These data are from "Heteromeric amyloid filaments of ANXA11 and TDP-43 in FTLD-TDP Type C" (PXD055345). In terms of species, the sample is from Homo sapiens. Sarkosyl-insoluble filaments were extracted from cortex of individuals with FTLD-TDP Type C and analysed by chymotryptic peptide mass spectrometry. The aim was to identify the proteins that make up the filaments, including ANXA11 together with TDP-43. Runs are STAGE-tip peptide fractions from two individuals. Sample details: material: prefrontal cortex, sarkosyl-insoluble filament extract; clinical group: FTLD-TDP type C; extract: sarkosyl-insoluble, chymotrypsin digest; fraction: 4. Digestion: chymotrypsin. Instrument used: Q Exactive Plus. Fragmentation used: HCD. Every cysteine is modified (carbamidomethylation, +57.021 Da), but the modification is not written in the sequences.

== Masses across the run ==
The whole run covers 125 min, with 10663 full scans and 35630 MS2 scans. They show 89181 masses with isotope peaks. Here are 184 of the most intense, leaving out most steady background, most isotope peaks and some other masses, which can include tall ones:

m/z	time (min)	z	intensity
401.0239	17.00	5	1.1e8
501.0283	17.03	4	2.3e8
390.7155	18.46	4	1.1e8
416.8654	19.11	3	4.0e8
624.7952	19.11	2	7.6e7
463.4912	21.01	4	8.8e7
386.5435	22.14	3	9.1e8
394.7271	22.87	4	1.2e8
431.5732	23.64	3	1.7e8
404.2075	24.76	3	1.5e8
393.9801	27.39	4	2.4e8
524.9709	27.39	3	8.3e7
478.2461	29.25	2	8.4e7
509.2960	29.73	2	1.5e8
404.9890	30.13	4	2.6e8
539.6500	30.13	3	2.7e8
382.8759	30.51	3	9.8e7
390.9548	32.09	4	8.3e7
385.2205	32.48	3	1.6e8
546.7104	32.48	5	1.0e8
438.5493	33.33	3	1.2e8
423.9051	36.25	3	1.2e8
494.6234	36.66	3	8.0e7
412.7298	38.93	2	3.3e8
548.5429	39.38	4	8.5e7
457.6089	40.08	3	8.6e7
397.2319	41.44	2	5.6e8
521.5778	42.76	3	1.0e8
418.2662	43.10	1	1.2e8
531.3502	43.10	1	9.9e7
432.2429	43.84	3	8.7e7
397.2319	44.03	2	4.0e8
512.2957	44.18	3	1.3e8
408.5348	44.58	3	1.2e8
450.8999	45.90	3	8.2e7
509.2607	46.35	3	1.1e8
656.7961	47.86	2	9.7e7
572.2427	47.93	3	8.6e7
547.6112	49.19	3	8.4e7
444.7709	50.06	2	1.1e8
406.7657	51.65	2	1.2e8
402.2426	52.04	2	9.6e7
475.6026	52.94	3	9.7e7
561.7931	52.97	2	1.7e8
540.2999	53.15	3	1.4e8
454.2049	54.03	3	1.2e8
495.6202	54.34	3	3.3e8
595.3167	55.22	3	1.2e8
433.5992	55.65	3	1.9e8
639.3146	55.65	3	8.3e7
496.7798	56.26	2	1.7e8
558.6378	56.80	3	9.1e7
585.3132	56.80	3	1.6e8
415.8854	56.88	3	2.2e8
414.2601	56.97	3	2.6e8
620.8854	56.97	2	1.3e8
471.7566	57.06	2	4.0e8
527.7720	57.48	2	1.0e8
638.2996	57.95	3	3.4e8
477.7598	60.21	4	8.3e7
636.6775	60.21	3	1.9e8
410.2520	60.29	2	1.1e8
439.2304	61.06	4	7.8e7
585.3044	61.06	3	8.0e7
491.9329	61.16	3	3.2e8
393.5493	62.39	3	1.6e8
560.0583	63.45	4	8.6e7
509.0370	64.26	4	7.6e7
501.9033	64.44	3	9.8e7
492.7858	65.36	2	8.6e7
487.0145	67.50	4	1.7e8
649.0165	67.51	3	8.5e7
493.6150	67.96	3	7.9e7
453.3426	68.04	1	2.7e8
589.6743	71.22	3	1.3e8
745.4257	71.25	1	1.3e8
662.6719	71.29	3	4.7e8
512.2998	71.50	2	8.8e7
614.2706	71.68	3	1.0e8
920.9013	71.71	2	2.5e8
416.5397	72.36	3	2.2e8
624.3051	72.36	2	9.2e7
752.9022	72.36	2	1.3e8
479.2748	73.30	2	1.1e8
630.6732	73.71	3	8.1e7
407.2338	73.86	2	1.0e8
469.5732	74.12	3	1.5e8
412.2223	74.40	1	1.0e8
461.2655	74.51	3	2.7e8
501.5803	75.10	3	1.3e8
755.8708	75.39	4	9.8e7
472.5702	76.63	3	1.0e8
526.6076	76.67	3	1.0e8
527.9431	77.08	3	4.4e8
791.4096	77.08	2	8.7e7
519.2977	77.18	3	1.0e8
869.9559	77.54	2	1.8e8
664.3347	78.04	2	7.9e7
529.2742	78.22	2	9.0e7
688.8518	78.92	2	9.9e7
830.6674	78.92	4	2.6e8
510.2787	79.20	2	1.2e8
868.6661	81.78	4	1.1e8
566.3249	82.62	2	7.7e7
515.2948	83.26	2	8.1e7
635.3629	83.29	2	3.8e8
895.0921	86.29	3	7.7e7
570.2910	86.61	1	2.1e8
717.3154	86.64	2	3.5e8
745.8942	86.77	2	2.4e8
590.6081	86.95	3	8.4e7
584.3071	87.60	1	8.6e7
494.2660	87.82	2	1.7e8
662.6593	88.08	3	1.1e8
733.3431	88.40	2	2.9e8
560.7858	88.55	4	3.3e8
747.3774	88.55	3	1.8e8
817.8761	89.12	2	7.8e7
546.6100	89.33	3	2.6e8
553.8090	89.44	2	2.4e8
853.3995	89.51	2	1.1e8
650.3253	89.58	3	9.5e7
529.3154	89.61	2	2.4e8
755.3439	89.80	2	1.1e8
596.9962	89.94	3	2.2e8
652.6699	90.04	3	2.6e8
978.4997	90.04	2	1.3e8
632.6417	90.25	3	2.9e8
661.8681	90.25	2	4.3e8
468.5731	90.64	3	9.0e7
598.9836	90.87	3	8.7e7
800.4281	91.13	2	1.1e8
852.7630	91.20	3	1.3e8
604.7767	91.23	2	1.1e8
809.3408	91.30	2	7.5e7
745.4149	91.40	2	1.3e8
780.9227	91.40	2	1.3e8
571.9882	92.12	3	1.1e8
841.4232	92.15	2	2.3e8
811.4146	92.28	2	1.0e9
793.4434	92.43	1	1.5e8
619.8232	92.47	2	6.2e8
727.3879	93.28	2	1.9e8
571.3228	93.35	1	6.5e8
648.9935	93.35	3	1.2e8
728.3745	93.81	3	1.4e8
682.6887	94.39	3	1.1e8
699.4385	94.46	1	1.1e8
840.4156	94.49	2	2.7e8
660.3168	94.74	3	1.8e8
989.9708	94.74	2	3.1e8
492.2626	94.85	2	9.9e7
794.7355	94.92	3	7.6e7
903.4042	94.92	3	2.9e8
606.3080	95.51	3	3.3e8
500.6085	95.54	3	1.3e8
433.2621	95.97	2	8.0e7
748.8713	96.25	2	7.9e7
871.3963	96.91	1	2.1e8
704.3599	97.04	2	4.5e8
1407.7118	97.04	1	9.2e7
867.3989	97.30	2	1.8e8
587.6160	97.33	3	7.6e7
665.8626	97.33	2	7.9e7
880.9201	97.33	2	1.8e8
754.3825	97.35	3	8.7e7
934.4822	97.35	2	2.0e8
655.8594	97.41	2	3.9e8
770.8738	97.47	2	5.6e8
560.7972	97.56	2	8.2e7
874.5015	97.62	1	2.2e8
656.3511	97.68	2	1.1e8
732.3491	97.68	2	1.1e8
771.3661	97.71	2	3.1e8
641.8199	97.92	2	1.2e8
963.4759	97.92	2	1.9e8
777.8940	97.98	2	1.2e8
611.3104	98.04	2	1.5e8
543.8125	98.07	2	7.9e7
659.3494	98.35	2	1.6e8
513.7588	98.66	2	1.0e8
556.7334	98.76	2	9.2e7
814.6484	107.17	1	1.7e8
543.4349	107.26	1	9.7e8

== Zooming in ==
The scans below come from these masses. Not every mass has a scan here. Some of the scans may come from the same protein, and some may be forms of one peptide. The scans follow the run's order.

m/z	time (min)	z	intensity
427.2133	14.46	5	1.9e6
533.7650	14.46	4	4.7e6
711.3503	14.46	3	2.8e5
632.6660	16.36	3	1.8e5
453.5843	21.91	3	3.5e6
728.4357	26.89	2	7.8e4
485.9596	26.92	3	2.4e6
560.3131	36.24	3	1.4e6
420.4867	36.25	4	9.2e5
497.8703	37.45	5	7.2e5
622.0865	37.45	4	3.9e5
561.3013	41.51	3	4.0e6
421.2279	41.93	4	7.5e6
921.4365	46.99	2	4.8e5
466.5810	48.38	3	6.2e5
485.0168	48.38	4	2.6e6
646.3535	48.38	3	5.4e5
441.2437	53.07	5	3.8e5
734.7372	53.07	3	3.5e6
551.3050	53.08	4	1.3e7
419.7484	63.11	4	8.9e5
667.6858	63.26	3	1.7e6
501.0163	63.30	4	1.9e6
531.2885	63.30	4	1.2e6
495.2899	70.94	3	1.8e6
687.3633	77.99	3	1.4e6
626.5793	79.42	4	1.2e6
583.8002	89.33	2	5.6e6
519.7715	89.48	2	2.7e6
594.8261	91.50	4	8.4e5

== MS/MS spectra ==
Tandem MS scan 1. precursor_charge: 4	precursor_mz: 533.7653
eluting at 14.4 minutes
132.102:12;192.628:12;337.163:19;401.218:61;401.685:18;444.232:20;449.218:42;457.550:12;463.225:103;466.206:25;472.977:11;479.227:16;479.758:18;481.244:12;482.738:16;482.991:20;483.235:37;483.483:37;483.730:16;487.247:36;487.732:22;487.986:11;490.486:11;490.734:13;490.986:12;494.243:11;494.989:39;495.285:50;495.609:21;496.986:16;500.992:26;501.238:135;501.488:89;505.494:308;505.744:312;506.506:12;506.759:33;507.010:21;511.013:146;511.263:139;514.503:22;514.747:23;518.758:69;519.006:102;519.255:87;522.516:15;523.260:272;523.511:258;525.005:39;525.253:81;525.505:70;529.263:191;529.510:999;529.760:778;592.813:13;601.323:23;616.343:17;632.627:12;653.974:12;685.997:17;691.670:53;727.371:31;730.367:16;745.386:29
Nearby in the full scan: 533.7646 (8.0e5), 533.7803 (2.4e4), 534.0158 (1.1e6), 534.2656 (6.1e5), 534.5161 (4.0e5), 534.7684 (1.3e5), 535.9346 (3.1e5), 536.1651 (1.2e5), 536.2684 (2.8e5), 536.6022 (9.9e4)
Leading candidate: RARCEEESRGREGAERAL, very high
Fragment matches:
132.102  y1
192.628  b3²⁺
337.163  b5²⁺
401.218  y11³⁺
401.685  b6²⁺
444.232  y12³⁺
463.225  b11³⁺
466.206  b7²⁺
479.758  y9²⁺
487.247  y13³⁺
525.253  b13³⁺
529.263  parent-H2O⁴⁺
529.510  parent-NH3⁴⁺
529.760  parent-NH3⁴⁺ iso1
592.813  y11-NH3²⁺
601.323  y11²⁺
616.343  y6
727.371  y7-H2O
730.367  y13²⁺
745.386  y7

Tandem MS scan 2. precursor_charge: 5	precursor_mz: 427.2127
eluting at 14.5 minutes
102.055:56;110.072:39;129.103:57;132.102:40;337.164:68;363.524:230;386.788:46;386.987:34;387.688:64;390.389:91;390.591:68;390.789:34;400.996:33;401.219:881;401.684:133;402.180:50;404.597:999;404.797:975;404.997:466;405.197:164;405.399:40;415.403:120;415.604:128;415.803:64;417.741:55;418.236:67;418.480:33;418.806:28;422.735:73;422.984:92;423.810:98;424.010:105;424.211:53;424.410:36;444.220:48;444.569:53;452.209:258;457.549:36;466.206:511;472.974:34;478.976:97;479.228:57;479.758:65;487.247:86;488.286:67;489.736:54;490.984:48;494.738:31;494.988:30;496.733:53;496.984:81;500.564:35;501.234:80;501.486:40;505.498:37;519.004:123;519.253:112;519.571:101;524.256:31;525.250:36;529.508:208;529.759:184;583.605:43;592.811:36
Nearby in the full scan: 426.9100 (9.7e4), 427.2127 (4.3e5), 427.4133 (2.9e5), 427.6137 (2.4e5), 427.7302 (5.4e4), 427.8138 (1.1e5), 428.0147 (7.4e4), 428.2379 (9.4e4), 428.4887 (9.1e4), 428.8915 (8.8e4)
Same neutral mass as scan 1, at another charge and at about the same time. Recurring here: scan 1's b5²⁺, b6²⁺, b7²⁺, b13³⁺, y1, y9²⁺, y11³⁺ and y13³⁺.
Leading candidate: RARCEEESRGREGAERAL, high
Fragment matches:
102.055  Imm-E
132.102  y1
337.164  b5²⁺
401.219  y11³⁺
401.684  b6²⁺
423.810  parent-NH3⁵⁺
424.010  parent-NH3⁵⁺ iso1
424.211  parent-NH3⁵⁺ iso2
424.410  parent-NH3⁵⁺ iso3
466.206  b7²⁺
479.758  y9²⁺
487.247  y13³⁺
488.286  y4
525.250  b13³⁺
583.605  y15³⁺
592.811  y11-NH3²⁺

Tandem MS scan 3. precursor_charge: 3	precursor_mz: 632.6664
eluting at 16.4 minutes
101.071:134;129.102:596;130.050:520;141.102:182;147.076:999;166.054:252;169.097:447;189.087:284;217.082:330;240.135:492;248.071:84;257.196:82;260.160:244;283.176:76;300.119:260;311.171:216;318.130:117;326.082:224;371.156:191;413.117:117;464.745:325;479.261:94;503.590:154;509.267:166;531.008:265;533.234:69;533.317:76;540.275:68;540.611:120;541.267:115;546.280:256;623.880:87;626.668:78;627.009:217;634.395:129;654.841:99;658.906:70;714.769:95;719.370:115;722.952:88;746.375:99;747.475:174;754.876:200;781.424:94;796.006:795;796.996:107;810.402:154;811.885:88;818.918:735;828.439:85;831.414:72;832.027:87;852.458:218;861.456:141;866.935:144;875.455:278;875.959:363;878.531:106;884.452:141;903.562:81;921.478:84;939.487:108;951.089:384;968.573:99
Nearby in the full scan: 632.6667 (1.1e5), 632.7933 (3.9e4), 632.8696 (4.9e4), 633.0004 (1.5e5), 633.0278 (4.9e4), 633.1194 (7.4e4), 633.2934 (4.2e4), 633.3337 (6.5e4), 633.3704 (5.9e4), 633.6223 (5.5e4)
Leading candidate: KKALEEETKNHEAQIQ, very high
Fragment matches:
101.071  Imm-Q
129.102  b2²⁺
130.050  y1-NH3
147.076  y1
257.196  b2
260.160  y2
626.668  parent-H2O³⁺
654.841  b11²⁺
719.370  b12²⁺
746.375  b13-NH3²⁺
754.876  b13²⁺
810.402  b14-NH3²⁺
811.885  y14-NH3²⁺
818.918  b14²⁺
828.439  b7
866.935  b15-NH3²⁺
875.455  b15²⁺
875.959  b15²⁺ iso1
884.452  y15²⁺

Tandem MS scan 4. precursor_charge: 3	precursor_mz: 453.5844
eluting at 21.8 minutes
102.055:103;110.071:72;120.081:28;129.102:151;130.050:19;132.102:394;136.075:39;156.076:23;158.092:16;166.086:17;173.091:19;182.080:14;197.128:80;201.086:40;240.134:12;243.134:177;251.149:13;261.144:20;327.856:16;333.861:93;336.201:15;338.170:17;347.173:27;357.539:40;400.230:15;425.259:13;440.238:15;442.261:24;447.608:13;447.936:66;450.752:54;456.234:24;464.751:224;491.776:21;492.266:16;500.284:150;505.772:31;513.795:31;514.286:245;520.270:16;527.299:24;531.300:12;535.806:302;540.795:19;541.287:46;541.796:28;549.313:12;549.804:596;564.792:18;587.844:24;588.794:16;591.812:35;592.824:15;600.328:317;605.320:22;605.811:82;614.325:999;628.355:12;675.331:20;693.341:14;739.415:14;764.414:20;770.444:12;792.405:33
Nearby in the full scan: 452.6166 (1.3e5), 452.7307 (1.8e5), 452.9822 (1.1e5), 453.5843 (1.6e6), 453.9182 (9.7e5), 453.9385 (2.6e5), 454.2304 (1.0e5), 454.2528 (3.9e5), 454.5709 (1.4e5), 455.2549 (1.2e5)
Leading candidate: RTKREQEVAEL, very high
Fragment matches:
102.055  Imm-E
132.102  y1
173.091  int(AE-CO)
201.086  int(AE)
243.134  y2-H2O
261.144  y2
336.201  b5²⁺
400.230  b6²⁺
456.234  b7-NH3²⁺
464.751  b7²⁺
505.772  b8-NH3²⁺
514.286  b8²⁺
540.795  b9-H2O²⁺
541.287  b9-NH3²⁺
549.804  b9²⁺
605.320  b10-H2O²⁺
605.811  b10-NH3²⁺
614.325  b10²⁺

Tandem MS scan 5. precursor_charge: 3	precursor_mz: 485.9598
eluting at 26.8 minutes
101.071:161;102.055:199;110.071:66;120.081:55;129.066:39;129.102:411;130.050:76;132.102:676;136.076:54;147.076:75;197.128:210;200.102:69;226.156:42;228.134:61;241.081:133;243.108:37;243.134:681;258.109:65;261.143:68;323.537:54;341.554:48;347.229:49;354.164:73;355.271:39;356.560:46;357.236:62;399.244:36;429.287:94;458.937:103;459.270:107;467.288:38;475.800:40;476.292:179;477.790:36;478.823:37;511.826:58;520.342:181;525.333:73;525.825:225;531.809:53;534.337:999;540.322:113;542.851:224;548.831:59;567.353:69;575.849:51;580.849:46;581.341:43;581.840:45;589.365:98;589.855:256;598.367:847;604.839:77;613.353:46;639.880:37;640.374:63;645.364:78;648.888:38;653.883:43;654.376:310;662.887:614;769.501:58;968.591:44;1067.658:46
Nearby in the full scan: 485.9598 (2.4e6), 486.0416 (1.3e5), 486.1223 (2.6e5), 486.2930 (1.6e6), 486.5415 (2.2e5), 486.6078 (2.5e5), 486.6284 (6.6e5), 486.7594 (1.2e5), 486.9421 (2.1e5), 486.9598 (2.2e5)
Leading candidate: KRKKLDAQVQEL, high
Fragment matches:
101.071  Imm-Q
102.055  Imm-E
132.102  y1
200.102  int(AQ)
228.134  int(QV)
243.134  y2-H2O
258.109  int(QE)
261.143  y2
475.800  b8-H2O²⁺
476.292  b8-NH3²⁺
525.333  b9-H2O²⁺
525.825  b9-NH3²⁺
534.337  b9²⁺
589.365  b10-H2O²⁺
589.855  b10-NH3²⁺
598.367  b10²⁺
653.883  b11-H2O²⁺
654.376  b11-NH3²⁺
662.887  b11²⁺
769.501  b6
968.591  b8
1067.658  b9

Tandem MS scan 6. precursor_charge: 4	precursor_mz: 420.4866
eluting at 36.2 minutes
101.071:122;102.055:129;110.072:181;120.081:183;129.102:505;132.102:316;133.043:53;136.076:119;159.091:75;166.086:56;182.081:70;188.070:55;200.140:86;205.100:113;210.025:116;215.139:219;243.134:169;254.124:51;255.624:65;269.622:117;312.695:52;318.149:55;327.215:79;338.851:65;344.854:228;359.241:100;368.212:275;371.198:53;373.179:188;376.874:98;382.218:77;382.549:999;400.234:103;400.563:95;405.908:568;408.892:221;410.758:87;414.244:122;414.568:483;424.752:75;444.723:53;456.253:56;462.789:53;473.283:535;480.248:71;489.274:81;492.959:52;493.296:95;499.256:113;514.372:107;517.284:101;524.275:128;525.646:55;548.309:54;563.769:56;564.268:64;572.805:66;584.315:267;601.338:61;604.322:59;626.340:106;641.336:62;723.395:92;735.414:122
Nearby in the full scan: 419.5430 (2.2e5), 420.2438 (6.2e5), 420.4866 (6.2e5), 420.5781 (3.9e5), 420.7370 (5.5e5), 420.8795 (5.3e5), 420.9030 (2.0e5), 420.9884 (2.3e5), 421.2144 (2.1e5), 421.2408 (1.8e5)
Leading candidate: IEKVHQLETQNRAL, very high
Fragment matches:
101.071  Imm-Q
102.055  Imm-E
110.072  Imm-H
132.102  y1
215.139  a2
243.134  b2
359.241  y3
368.212  b6²⁺
424.752  b7²⁺
456.253  y4-NH3
473.283  y4
489.274  b8²⁺
584.315  y5-NH3
601.338  y5
735.414  b6

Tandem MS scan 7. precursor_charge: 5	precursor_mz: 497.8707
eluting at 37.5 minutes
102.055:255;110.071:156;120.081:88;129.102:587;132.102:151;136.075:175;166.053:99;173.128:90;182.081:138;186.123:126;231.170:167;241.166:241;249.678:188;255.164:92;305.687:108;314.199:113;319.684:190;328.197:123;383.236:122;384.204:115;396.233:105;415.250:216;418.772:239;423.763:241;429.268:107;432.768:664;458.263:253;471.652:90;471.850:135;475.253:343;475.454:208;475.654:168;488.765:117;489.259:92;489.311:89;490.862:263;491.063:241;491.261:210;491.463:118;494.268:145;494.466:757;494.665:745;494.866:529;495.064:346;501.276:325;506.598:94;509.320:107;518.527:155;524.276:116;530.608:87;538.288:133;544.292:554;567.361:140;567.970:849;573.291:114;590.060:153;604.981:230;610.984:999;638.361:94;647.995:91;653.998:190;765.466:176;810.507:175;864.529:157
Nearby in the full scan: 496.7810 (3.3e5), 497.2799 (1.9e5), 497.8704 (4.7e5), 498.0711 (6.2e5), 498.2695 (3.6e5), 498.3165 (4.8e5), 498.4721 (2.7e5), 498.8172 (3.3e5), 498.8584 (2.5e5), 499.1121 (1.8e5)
Leading candidate: KRQLEEAEEEATRANASRRKL, high
Fragment matches:
102.055  Imm-E
132.102  y1
255.164  b4-NH3²⁺
319.684  b5-NH3²⁺
328.197  b5²⁺
384.204  b6-NH3²⁺
396.233  b3-NH3
415.250  y11³⁺
458.263  y12³⁺
494.268  parent-H2O⁵⁺
494.466  parent-NH3⁵⁺
494.665  parent-NH3⁵⁺ iso1
494.866  parent-NH3⁵⁺ iso2
495.064  parent-NH3⁵⁺ iso3
501.276  y13³⁺
509.320  b4-NH3
544.292  y14³⁺
567.970  y15³⁺
610.984  y16³⁺
638.361  b5-NH3
653.998  y17³⁺

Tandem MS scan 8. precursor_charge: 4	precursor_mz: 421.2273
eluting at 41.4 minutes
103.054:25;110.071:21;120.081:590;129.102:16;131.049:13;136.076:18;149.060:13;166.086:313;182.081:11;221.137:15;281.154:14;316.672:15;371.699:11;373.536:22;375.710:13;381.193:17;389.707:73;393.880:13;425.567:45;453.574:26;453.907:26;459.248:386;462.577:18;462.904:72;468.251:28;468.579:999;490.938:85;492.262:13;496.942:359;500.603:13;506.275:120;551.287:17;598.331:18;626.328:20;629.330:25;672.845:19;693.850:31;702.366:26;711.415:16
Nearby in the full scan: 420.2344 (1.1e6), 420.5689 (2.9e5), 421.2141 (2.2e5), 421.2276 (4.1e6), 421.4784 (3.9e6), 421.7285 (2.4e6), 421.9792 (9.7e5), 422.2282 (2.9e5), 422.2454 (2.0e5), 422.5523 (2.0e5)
Leading candidate: RQRHAEPSRVGELF, high
Fragment matches:
110.071  Imm-H
120.081  Imm-F
166.086  y1
221.137  b3²⁺
281.154  b4-NH3²⁺
316.672  b5-NH3²⁺
373.536  b9³⁺
381.193  b6-NH3²⁺
389.707  b6²⁺
425.567  b11³⁺
468.579  b12³⁺
506.275  b13³⁺
551.287  b9-NH3²⁺
626.328  int(PSRVGE)
629.330  b11-NH3²⁺
693.850  b12-NH3²⁺
702.366  b12²⁺

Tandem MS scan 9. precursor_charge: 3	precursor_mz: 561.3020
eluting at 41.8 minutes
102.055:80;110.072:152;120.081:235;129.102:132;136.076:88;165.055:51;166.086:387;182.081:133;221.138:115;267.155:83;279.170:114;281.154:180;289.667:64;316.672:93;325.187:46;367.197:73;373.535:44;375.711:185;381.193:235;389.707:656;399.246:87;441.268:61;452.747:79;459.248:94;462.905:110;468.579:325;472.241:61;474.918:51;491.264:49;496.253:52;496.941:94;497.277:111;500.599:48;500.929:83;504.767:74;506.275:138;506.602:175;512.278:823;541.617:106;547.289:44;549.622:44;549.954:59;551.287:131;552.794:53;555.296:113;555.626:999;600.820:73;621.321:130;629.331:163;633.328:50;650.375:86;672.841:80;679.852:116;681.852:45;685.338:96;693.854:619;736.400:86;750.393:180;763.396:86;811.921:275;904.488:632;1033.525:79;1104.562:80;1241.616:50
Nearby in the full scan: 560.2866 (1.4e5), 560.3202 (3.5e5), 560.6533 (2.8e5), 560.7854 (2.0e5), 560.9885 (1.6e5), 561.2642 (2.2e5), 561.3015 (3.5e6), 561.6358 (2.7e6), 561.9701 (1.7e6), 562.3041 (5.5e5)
The same neutral mass as scan 8, in a different charge state and at about the same time. Shared peaks include scan 8's b3²⁺, b6²⁺ and y1.
Leading candidate: RQRHAEPSRVGELF, very high
Fragment matches:
102.055  Imm-E
110.072  Imm-H
120.081  Imm-F
166.086  y1
221.138  b3²⁺
267.155  b2-H2O
279.170  y2
281.154  b4-NH3²⁺
289.667  b4²⁺
316.672  b5-NH3²⁺
325.187  b5²⁺
381.193  b6-NH3²⁺
389.707  b6²⁺
441.268  b3
452.747  y8²⁺
551.287  b9-NH3²⁺
555.296  parent-H2O³⁺
555.626  parent-NH3³⁺
600.820  b10-NH3²⁺
621.321  y11²⁺
629.331  b11-NH3²⁺
693.854  b12-NH3²⁺
750.393  b13-NH3²⁺
763.396  y13²⁺
904.488  y8
1033.525  y9
1104.562  y10
1241.616  y11

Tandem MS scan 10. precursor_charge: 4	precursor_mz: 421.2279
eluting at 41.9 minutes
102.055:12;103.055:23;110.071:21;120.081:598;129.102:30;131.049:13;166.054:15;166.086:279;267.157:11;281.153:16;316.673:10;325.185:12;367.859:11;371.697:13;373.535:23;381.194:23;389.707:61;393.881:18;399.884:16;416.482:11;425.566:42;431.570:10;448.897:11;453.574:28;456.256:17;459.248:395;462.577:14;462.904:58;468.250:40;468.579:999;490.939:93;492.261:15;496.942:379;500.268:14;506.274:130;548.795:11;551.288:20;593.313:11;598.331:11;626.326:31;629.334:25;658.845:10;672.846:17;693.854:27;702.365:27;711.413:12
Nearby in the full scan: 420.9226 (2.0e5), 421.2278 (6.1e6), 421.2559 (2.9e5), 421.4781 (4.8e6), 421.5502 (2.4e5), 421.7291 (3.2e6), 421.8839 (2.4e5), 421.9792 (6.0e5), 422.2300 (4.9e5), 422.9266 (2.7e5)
The same neutral mass as scan 9, in a different charge state and at about the same time. Shared peaks include that scan's b5²⁺, b6²⁺ and y1.
Leading candidate: RQRHAEPSRVGELF, high
Fragment matches:
102.055  Imm-E
110.071  Imm-H
120.081  Imm-F
166.086  y1
267.157  b2-H2O
281.153  b4-NH3²⁺
316.673  b5-NH3²⁺
325.185  b5²⁺
373.535  b9³⁺
381.194  b6-NH3²⁺
389.707  b6²⁺
425.566  b11³⁺
468.579  b12³⁺
506.274  b13³⁺
551.288  b9-NH3²⁺
626.326  int(PSRVGE)
629.334  b11-NH3²⁺
693.854  b12-NH3²⁺
702.365  b12²⁺

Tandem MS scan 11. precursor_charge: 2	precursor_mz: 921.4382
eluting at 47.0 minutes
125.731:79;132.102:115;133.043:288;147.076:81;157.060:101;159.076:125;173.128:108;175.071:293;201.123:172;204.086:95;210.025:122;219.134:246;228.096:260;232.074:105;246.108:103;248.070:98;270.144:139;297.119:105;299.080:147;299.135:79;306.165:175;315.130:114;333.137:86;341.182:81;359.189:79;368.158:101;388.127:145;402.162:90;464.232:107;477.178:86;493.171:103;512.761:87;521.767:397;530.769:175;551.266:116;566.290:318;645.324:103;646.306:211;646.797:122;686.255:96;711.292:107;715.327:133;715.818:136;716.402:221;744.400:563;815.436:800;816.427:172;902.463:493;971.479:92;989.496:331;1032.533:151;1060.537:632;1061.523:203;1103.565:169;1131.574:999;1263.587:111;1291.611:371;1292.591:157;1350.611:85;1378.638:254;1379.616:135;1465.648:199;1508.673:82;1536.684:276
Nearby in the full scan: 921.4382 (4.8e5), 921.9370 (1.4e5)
Leading candidate: SLSRSNVASSAACSSASSL, very high
Fragment matches:
132.102  y1
133.043  Imm-C(cam)
147.076  int(SS-CO)
157.060  int(SS-H2O)
159.076  int(AS)
173.128  a2
175.071  int(SS)
201.123  b2
219.134  y2
228.096  int(ASS-H2O)
232.074  int(AC)
246.108  int(ASS)
248.070  int(CS)
270.144  b3-H2O
306.165  y3
359.189  y4-H2O
464.232  y5
521.767  b11-H2O²⁺
530.769  b11²⁺
551.266  y6
566.290  b12²⁺
645.324  b6
646.306  b13²⁺
711.292  y7
716.402  a7
744.400  b7
815.436  b8
902.463  b9
971.479  b10-H2O
989.496  b10
1060.537  b11
1131.574  b12
1291.611  b13
1378.638  b14
1465.648  b15
1536.684  b16

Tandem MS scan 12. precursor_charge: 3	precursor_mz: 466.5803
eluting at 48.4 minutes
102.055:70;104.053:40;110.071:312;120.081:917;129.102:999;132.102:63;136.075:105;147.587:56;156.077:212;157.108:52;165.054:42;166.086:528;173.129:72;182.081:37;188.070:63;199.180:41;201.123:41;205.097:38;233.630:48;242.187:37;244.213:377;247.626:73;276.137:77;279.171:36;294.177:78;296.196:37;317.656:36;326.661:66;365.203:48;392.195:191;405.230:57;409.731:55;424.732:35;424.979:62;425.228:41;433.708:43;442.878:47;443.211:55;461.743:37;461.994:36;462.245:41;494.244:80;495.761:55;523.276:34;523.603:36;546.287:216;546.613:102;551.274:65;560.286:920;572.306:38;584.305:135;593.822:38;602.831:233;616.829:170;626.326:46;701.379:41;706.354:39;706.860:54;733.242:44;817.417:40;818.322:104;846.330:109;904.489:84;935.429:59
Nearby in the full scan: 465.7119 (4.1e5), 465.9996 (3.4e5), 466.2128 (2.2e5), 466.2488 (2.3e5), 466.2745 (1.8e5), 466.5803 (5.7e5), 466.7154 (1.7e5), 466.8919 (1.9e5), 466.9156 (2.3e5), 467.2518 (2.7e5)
Relative to scan 8, this peptide measures about 284.16 Da lighter. Recurring here: that scan's y1. Moved by the same mass, divided by the ion's charge: scan 8's b6²⁺ to 247.626 (b4²⁺ here), b12²⁺ to 560.286 (b10²⁺ here).
Leading candidate: RHAEPSRVGELF, very high
Fragment matches:
102.055  Imm-E
110.071  Imm-H
120.081  Imm-F
147.587  b2²⁺
166.086  y1
247.626  b4²⁺
279.171  y2
365.203  b3
494.244  b4
495.761  b9²⁺
546.287  y5-H2O
551.274  b10-H2O²⁺
560.286  b10²⁺
616.829  b11²⁺
626.326  int(PSRVGE)
817.417  b7-NH3
904.489  y8

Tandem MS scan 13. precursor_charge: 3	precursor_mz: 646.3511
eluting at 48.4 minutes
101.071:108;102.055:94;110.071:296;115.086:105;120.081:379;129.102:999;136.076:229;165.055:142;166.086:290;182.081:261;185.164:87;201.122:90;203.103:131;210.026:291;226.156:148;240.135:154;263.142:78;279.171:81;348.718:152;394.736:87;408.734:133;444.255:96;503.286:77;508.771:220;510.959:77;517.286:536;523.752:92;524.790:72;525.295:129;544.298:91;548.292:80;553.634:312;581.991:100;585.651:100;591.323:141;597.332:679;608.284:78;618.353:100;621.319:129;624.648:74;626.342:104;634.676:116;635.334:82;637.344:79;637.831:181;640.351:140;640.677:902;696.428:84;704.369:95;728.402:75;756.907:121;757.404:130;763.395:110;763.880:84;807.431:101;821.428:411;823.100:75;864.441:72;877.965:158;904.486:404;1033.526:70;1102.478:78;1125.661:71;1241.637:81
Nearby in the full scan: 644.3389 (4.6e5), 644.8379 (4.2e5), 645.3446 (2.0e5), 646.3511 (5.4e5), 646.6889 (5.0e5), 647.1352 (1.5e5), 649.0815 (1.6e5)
Against scan 9, the neutral mass is about 255.15 Da heavier. The peaks in common include scan 9's y1, y2, y8, y9, y11, y11²⁺ and y13²⁺. Shifted by that mass, divided by the ion's charge: scan 9's b3 to 696.428 (b6 here), b3²⁺ to 348.718 (b6²⁺ here), b6²⁺ to 517.286 (b9²⁺ here).
Leading candidate: AALRQRHAEPSRVGELF, high
Fragment matches:
101.071  Imm-Q
102.055  Imm-E
110.071  Imm-H
115.086  a2
120.081  Imm-F
166.086  y1
279.171  y2
348.718  b6²⁺
408.734  b7-NH3²⁺
444.255  b8-NH3²⁺
508.771  b9-NH3²⁺
517.286  b9²⁺
621.319  y11²⁺
640.351  parent-H2O³⁺
640.677  parent-NH3³⁺
696.428  b6
728.402  b13-NH3²⁺
756.907  b14-NH3²⁺
757.404  b14-NH3²⁺ iso1
763.395  y13²⁺
807.431  y7
821.428  b15-NH3²⁺
877.965  b16-NH3²⁺
904.486  y8
1033.526  y9
1241.637  y11

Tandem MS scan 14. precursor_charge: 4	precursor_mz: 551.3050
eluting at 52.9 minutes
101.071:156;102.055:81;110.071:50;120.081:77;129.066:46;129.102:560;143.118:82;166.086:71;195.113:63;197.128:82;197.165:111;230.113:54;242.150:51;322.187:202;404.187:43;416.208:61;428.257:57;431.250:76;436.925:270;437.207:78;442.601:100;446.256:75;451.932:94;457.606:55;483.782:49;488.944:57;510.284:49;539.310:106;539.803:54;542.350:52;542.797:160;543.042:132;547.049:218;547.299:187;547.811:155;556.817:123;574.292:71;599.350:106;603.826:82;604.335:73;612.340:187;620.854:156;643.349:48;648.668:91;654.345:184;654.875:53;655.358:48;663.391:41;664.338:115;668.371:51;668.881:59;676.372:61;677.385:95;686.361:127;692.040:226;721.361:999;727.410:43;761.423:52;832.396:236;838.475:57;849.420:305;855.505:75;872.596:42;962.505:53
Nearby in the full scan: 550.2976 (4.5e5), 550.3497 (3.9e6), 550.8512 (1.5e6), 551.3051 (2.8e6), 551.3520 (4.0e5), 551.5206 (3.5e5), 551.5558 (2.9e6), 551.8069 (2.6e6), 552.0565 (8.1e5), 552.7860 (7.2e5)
Leading candidate: KIIRTNEKEQLQGLNDRF, very high
Fragment matches:
101.071  Imm-Q
102.055  Imm-E
120.081  Imm-F
166.086  y1
242.150  int(QL)
322.187  y2
416.208  y7-H2O²⁺
428.257  b7²⁺
451.932  b11³⁺
547.049  parent-NH3⁴⁺
547.299  parent-NH3⁴⁺ iso1
556.817  b9²⁺
612.340  b10-NH3²⁺
620.854  b10²⁺
654.345  y16³⁺
664.338  y5
668.881  b11-NH3²⁺
692.040  y17³⁺
721.361  y6
761.423  b13-NH3²⁺
832.396  y7-NH3
838.475  b7-NH3
849.420  y7
855.505  b7
962.505  y8

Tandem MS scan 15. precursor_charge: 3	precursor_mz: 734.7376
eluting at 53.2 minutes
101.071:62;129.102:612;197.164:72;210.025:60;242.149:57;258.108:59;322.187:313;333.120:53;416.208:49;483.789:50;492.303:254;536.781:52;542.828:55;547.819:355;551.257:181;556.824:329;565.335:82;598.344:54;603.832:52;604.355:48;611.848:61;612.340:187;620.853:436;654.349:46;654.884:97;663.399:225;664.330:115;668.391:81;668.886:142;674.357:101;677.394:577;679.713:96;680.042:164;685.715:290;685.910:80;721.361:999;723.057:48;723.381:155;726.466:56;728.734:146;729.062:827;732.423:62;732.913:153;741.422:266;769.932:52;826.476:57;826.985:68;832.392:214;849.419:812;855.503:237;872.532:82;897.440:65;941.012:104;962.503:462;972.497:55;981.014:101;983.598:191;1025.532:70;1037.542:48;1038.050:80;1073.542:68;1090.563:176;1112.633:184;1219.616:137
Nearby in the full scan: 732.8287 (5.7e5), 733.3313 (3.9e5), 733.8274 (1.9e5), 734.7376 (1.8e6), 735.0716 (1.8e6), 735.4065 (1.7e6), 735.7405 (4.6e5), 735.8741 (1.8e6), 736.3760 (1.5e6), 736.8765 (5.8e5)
The same neutral mass as scan 14, in a different charge state and at about the same time. Recurring here: that scan's b7, b9²⁺, b10²⁺, y2, y6, y7 and y8.
Leading candidate: KIIRTNEKEQLQGLNDRF, very high
Fragment matches:
101.071  Imm-Q
242.149  int(QL)
258.108  int(EQ)
322.187  y2
416.208  y7-H2O²⁺
483.789  b8-NH3²⁺
492.303  b8²⁺
536.781  y9-H2O²⁺
547.819  b9-H2O²⁺
551.257  y4
556.824  b9²⁺
611.848  b10-H2O²⁺
612.340  b10-NH3²⁺
620.853  b10²⁺
668.391  b11-H2O²⁺
668.886  b11-NH3²⁺
674.357  y11²⁺
677.394  b11²⁺
721.361  y6
726.466  b6
728.734  parent-H2O³⁺
729.062  parent-NH3³⁺
732.423  b12-H2O²⁺
732.913  b12-NH3²⁺
741.422  b12²⁺
769.932  b13²⁺
826.476  b14²⁺
826.985  b14²⁺ iso1
832.392  y7-NH3
849.419  y7
855.503  b7
941.012  b16²⁺
962.503  y8
972.497  y16-NH3²⁺
981.014  y16²⁺
983.598  b8
1073.542  y9-NH3
1090.563  y9
1112.633  b9

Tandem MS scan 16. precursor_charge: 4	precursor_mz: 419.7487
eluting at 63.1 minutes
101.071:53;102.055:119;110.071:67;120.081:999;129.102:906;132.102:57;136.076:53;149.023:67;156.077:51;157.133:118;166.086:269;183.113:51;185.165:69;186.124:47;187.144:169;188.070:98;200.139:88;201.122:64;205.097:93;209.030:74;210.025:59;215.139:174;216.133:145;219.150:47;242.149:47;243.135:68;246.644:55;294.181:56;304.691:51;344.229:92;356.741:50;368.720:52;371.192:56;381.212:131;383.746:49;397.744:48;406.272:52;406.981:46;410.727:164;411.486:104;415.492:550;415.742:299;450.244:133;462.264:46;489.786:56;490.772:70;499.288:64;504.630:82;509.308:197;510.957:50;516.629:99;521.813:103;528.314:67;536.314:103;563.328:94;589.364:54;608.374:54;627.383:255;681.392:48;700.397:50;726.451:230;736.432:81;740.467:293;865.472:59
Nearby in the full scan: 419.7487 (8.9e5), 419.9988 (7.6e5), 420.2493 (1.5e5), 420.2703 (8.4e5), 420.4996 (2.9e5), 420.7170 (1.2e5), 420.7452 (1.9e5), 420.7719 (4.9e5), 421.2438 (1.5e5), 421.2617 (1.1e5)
Leading candidate: KAKLQELEGAVKSKF, very high
Fragment matches:
101.071  Imm-Q
102.055  Imm-E
120.081  Imm-F
166.086  y1
183.113  b2-NH3
200.139  b2
246.644  y4-NH3²⁺
294.181  y2
304.691  y5²⁺
344.229  int(KSK)
368.720  y7²⁺
371.192  int(LQE)
381.212  y3
397.744  b7-NH3²⁺
415.492  parent-NH3⁴⁺
415.742  parent-NH3⁴⁺ iso1
462.264  b8-NH3²⁺
489.786  y9²⁺
490.772  b9-NH3²⁺
499.288  b9²⁺
509.308  y4
516.629  y14³⁺
608.374  y5
681.392  b6-NH3
736.432  y7
865.472  y8

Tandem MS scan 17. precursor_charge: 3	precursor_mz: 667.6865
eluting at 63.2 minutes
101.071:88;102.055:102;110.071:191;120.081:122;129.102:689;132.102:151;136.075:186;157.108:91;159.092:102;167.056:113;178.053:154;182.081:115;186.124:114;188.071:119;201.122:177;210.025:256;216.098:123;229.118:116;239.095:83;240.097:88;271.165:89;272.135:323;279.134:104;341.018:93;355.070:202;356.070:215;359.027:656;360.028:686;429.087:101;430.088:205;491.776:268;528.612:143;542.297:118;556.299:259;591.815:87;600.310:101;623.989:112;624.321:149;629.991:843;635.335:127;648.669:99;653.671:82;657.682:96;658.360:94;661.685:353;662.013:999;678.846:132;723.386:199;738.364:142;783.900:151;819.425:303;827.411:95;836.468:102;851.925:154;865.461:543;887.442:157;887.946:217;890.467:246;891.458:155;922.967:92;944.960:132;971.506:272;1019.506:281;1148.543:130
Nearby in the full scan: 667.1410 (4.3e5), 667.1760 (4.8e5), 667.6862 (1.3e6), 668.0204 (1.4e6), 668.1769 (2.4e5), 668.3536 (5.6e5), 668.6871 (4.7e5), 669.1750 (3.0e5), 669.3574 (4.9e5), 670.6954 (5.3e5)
Leading candidate: RDLRAQLEEASSARSQAL, very high
Fragment matches:
101.071  Imm-Q
102.055  Imm-E
132.102  y1
271.165  b4²⁺
272.135  b2
491.776  b8²⁺
556.299  b9²⁺
591.815  b10²⁺
635.335  b11²⁺
661.685  parent-H2O³⁺
662.013  parent-NH3³⁺
678.846  b12²⁺
723.386  b6-NH3
783.900  b14-NH3²⁺
819.425  y8
827.411  b15-NH3²⁺
836.468  b7-NH3
865.461  y16²⁺
890.467  y9
891.458  b16-NH3²⁺
922.967  y17²⁺
1019.506  y10
1148.543  y11

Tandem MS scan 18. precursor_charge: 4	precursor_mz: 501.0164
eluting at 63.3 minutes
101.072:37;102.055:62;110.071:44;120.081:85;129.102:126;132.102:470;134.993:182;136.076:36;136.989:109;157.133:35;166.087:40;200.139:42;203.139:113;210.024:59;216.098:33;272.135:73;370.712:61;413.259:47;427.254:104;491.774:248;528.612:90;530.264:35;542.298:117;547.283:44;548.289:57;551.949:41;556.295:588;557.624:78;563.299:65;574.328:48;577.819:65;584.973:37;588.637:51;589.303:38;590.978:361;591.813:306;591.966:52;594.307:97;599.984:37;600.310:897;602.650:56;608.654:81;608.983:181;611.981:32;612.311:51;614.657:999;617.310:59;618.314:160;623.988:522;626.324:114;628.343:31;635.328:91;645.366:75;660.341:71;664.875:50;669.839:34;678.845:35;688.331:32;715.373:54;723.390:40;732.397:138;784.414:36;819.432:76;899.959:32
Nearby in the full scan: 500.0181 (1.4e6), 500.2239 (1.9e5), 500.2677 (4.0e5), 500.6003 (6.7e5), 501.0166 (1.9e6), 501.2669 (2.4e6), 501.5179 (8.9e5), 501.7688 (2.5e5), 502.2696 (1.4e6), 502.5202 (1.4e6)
Same neutral mass as scan 17, in a different charge state and at about the same time. Recurring here: scan 17's b2, b8²⁺, b9²⁺, b10²⁺, b11²⁺, b12²⁺, y1 and y8.
Leading candidate: RDLRAQLEEASSARSQAL, very high
Fragment matches:
101.072  Imm-Q
102.055  Imm-E
132.102  y1
203.139  y2
216.098  int(SQ)
272.135  b2
370.712  b6²⁺
427.254  b7²⁺
491.774  b8²⁺
528.612  b14³⁺
556.295  b9²⁺
557.624  b15³⁺
574.328  y5
591.813  b10²⁺
600.310  b16³⁺
623.988  b17³⁺
626.324  b11-H2O²⁺
628.343  y6-NH3
635.328  b11²⁺
645.366  y6
669.839  b12-H2O²⁺
678.845  b12²⁺
715.373  y7-NH3
723.390  b6-NH3
732.397  y7
819.432  y8
899.959  b16²⁺

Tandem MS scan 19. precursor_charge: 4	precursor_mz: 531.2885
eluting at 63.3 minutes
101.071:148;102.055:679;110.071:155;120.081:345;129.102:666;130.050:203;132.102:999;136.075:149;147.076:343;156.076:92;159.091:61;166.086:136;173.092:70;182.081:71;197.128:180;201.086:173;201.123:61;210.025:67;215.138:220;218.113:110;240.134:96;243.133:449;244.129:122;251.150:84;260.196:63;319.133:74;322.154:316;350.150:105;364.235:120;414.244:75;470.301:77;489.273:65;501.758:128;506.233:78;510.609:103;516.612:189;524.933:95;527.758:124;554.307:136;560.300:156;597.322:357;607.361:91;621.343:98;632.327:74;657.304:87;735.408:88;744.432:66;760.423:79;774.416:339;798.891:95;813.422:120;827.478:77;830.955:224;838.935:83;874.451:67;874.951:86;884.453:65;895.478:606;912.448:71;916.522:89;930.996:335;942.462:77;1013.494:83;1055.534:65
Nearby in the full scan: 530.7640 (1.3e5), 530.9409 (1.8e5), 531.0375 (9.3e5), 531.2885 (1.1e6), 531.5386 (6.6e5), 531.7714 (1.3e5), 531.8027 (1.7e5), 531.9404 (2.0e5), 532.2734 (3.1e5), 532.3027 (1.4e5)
Leading candidate: IEKVHQLETQNRALEAEL with an M+1 precursor, very high
Fragment matches:
101.071  Imm-Q
102.055  Imm-E
110.071  Imm-H
132.102  y1
215.138  a2
243.133  b2
489.273  b8²⁺
516.612  b13³⁺
554.307  b14³⁺
597.322  b15³⁺
735.408  b6
774.416  b13²⁺
830.955  b14²⁺
895.478  b15²⁺
930.996  b16²⁺

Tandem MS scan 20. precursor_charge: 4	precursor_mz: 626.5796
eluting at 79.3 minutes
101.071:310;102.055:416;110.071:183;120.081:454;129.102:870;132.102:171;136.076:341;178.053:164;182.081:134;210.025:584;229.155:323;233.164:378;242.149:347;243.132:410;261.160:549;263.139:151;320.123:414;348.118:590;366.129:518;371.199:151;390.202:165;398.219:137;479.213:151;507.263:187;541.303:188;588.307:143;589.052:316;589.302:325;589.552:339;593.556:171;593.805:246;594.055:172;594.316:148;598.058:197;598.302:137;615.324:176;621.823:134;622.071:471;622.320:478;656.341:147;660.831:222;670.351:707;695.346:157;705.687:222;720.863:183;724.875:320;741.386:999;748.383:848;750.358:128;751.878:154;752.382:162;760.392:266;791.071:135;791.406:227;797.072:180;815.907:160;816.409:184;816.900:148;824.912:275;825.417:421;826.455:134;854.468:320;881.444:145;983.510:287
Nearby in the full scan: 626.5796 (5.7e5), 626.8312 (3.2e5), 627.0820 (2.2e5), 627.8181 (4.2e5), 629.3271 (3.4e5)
Leading candidate: ARALEEALEAKEEFERQNKQL with an M+1 precursor, very high
Fragment matches:
101.071  Imm-Q
102.055  Imm-E
120.081  Imm-F
132.102  y1
242.149  y2-H2O
243.132  y2-NH3
371.199  b7²⁺
507.263  y12³⁺
541.303  b5
621.823  parent-H2O⁴⁺
622.071  parent-NH3⁴⁺
622.320  parent-NH3⁴⁺ iso1
656.341  b12²⁺
660.831  y10²⁺
670.351  b6
705.687  b18³⁺
720.863  b13²⁺
724.875  y11²⁺
741.386  b7
748.383  b19³⁺
751.878  y12-NH3²⁺
752.382  y12-NH3²⁺ iso1
760.392  y12²⁺
791.071  b20³⁺
791.406  b20³⁺ iso1
815.907  y13-H2O²⁺
816.409  y13-NH3²⁺
824.912  y13²⁺
825.417  y13²⁺ iso1
854.468  b8
881.444  y14²⁺
983.510  b9

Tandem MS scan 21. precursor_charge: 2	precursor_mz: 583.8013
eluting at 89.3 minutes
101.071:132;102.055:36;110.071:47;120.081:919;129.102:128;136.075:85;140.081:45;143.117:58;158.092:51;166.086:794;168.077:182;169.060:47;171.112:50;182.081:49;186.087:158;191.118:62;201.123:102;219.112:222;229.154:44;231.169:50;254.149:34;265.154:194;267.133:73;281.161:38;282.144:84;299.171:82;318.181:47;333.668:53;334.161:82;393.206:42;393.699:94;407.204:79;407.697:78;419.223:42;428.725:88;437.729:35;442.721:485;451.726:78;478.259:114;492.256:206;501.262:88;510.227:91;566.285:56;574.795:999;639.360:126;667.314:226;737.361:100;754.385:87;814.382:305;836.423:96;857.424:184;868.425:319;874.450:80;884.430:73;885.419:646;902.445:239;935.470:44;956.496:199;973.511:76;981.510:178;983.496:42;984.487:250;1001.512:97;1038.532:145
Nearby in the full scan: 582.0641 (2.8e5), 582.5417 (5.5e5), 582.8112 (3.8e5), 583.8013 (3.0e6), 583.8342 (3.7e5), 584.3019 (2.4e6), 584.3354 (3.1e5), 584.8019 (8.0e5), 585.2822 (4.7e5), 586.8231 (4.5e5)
Leading candidate: QGLNDRFAVF, very high
Fragment matches:
101.071  a1
120.081  Imm-F
143.117  int(GL-CO)
158.092  a2
166.086  y1
168.077  b2-H2O
169.060  b2-NH3
171.112  int(GL)
186.087  b2
191.118  int(FA-CO)
219.112  int(FA)
265.154  y2
281.161  b3-H2O
282.144  b3-NH3
299.171  b3
318.181  y3-H2O
333.668  b6-H2O²⁺
334.161  b6-NH3²⁺
407.204  b7-H2O²⁺
407.697  b7-NH3²⁺
442.721  b8-H2O²⁺
451.726  b8²⁺
492.256  b9-H2O²⁺
501.262  b9²⁺
510.227  b5-H2O
574.795  parent-H2O²⁺
639.360  y5
667.314  b6-NH3
737.361  y6-NH3
754.385  y6
814.382  b7-NH3
868.425  y7
874.450  a8
884.430  b8-H2O
885.419  b8-NH3
902.445  b8
981.510  y8
983.496  b9-H2O
984.487  b9-NH3
1001.512  b9
1038.532  y9

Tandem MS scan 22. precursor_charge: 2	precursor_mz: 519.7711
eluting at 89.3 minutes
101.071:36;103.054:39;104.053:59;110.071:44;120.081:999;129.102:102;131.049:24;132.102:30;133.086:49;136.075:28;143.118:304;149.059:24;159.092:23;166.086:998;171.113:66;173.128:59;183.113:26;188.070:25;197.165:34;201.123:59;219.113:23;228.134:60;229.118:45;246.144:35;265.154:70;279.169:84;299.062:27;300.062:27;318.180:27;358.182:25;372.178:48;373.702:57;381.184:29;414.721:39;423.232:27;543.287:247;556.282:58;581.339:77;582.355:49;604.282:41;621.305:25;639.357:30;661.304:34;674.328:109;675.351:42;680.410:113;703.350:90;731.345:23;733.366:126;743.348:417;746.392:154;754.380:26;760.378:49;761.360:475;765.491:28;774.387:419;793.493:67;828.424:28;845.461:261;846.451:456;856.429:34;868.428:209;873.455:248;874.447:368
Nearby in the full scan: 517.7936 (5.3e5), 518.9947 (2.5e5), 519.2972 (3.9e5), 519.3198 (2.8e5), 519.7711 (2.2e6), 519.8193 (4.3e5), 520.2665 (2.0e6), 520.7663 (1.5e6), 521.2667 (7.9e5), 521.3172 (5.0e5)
Against scan 21, the neutral mass is about 128.06 Da lighter. Recurring here: scan 21's y1, y2, y5, y6 and y7. Shifted by that mass: scan 21's b3 to 171.113 (b2 here), b8 to 774.387 (b7 here), b9 to 873.455 (b8 here).
Leading candidate: GLNDRFAVF, very high
Fragment matches:
120.081  Imm-F
143.118  a2
166.086  y1
171.113  b2
219.113  int(FA)
228.134  int(LN)
265.154  y2
318.180  y3-H2O
556.282  b5
639.357  y5
675.351  a6
703.350  b6
746.392  a7
754.380  y6
774.387  b7
845.461  a8
856.429  b8-NH3
868.428  y7
873.455  b8

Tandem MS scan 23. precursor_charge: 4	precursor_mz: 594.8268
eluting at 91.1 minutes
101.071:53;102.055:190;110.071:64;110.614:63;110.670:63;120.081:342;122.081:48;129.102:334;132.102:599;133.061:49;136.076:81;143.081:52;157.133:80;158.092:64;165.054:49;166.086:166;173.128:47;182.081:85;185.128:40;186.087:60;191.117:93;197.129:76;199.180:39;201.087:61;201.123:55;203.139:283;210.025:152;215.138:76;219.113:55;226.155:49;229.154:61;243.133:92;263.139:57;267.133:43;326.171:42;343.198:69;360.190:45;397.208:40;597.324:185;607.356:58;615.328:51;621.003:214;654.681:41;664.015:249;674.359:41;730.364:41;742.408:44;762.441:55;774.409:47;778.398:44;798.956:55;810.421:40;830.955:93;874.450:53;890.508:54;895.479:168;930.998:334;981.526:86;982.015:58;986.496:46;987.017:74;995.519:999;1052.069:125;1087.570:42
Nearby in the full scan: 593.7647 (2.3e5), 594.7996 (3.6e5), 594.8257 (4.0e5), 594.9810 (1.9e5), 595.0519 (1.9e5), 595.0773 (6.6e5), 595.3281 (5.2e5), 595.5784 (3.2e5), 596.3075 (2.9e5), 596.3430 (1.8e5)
Leading candidate: IEKVHQLETQNRALEAELAAL, very high
Fragment matches:
101.071  Imm-Q
102.055  Imm-E
110.071  Imm-H
132.102  y1
143.081  int(AA)
185.128  y2-H2O
201.087  int(EA)
203.139  y2
215.138  a2
243.133  b2
597.324  b15³⁺
607.356  b5
621.003  b16³⁺
664.015  b17³⁺
774.409  b13²⁺
830.955  b14²⁺
895.479  b15²⁺
930.998  b16²⁺
987.017  b17-NH3²⁺
995.519  b17²⁺
1052.069  b18²⁺
1087.570  b19²⁺

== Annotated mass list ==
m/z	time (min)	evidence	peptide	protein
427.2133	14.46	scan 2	RARCEEESRGREGAERAL	INA
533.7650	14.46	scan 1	RARCEEESRGREGAERAL	INA
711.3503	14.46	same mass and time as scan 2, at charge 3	RARCEEESRGREGAERAL	INA
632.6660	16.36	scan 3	KKALEEETKNHEAQIQ	MYH10
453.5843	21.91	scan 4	RTKREQEVAEL	MYH10
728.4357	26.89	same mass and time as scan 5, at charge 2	KRKKLDAQVQEL	MYH10
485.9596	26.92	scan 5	KRKKLDAQVQEL	MYH10
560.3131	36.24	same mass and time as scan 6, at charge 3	IEKVHQLETQNRAL	INA
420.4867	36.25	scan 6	IEKVHQLETQNRAL	INA
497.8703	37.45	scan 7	KRQLEEAEEEATRANASRRKL	MYH10
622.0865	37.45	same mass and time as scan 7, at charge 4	KRQLEEAEEEATRANASRRKL	MYH10
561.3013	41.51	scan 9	RQRHAEPSRVGELF	INA
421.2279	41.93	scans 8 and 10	RQRHAEPSRVGELF	INA
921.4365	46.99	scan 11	SLSRSNVASSAACSSASSL	INA
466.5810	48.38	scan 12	RHAEPSRVGELF	INA
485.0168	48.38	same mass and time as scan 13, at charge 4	AALRQRHAEPSRVGELF	INA
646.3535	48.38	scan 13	AALRQRHAEPSRVGELF	INA
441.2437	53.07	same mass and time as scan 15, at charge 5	KIIRTNEKEQLQGLNDRF	INA
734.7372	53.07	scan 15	KIIRTNEKEQLQGLNDRF	INA
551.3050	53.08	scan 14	KIIRTNEKEQLQGLNDRF	INA
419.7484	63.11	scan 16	KAKLQELEGAVKSKF	MYH10
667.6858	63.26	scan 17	RDLRAQLEEASSARSQAL	INA
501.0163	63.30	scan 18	RDLRAQLEEASSARSQAL	INA
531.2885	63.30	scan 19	IEKVHQLETQNRALEAEL with an M+1 precursor	INA
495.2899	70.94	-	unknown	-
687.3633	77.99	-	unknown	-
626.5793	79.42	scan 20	ARALEEALEAKEEFERQNKQL with an M+1 precursor	MYH10
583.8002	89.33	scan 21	QGLNDRFAVF	INA
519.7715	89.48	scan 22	GLNDRFAVF	INA
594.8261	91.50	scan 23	IEKVHQLETQNRALEAELAAL	INA

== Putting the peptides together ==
- Scans 1, 2, 6, 8, 9, 10, 11, 12, 13, 14, 15, 17, 18, 19, 21, 22 and 23: 12 peptides of Alpha-internexin (INA, Q16352). These scans cover residues 42-60, 88-143, 148-165 and 179-196 of its 499 residues.
- Scans 3, 4, 5, 7, 16 and 20: 6 peptides of Myosin-10 (MYH10, P35580). These scans cover residues 1169-1195, 1253-1264, 1489-1509, 1798-1812 and 1883-1903 of its 1976 residues.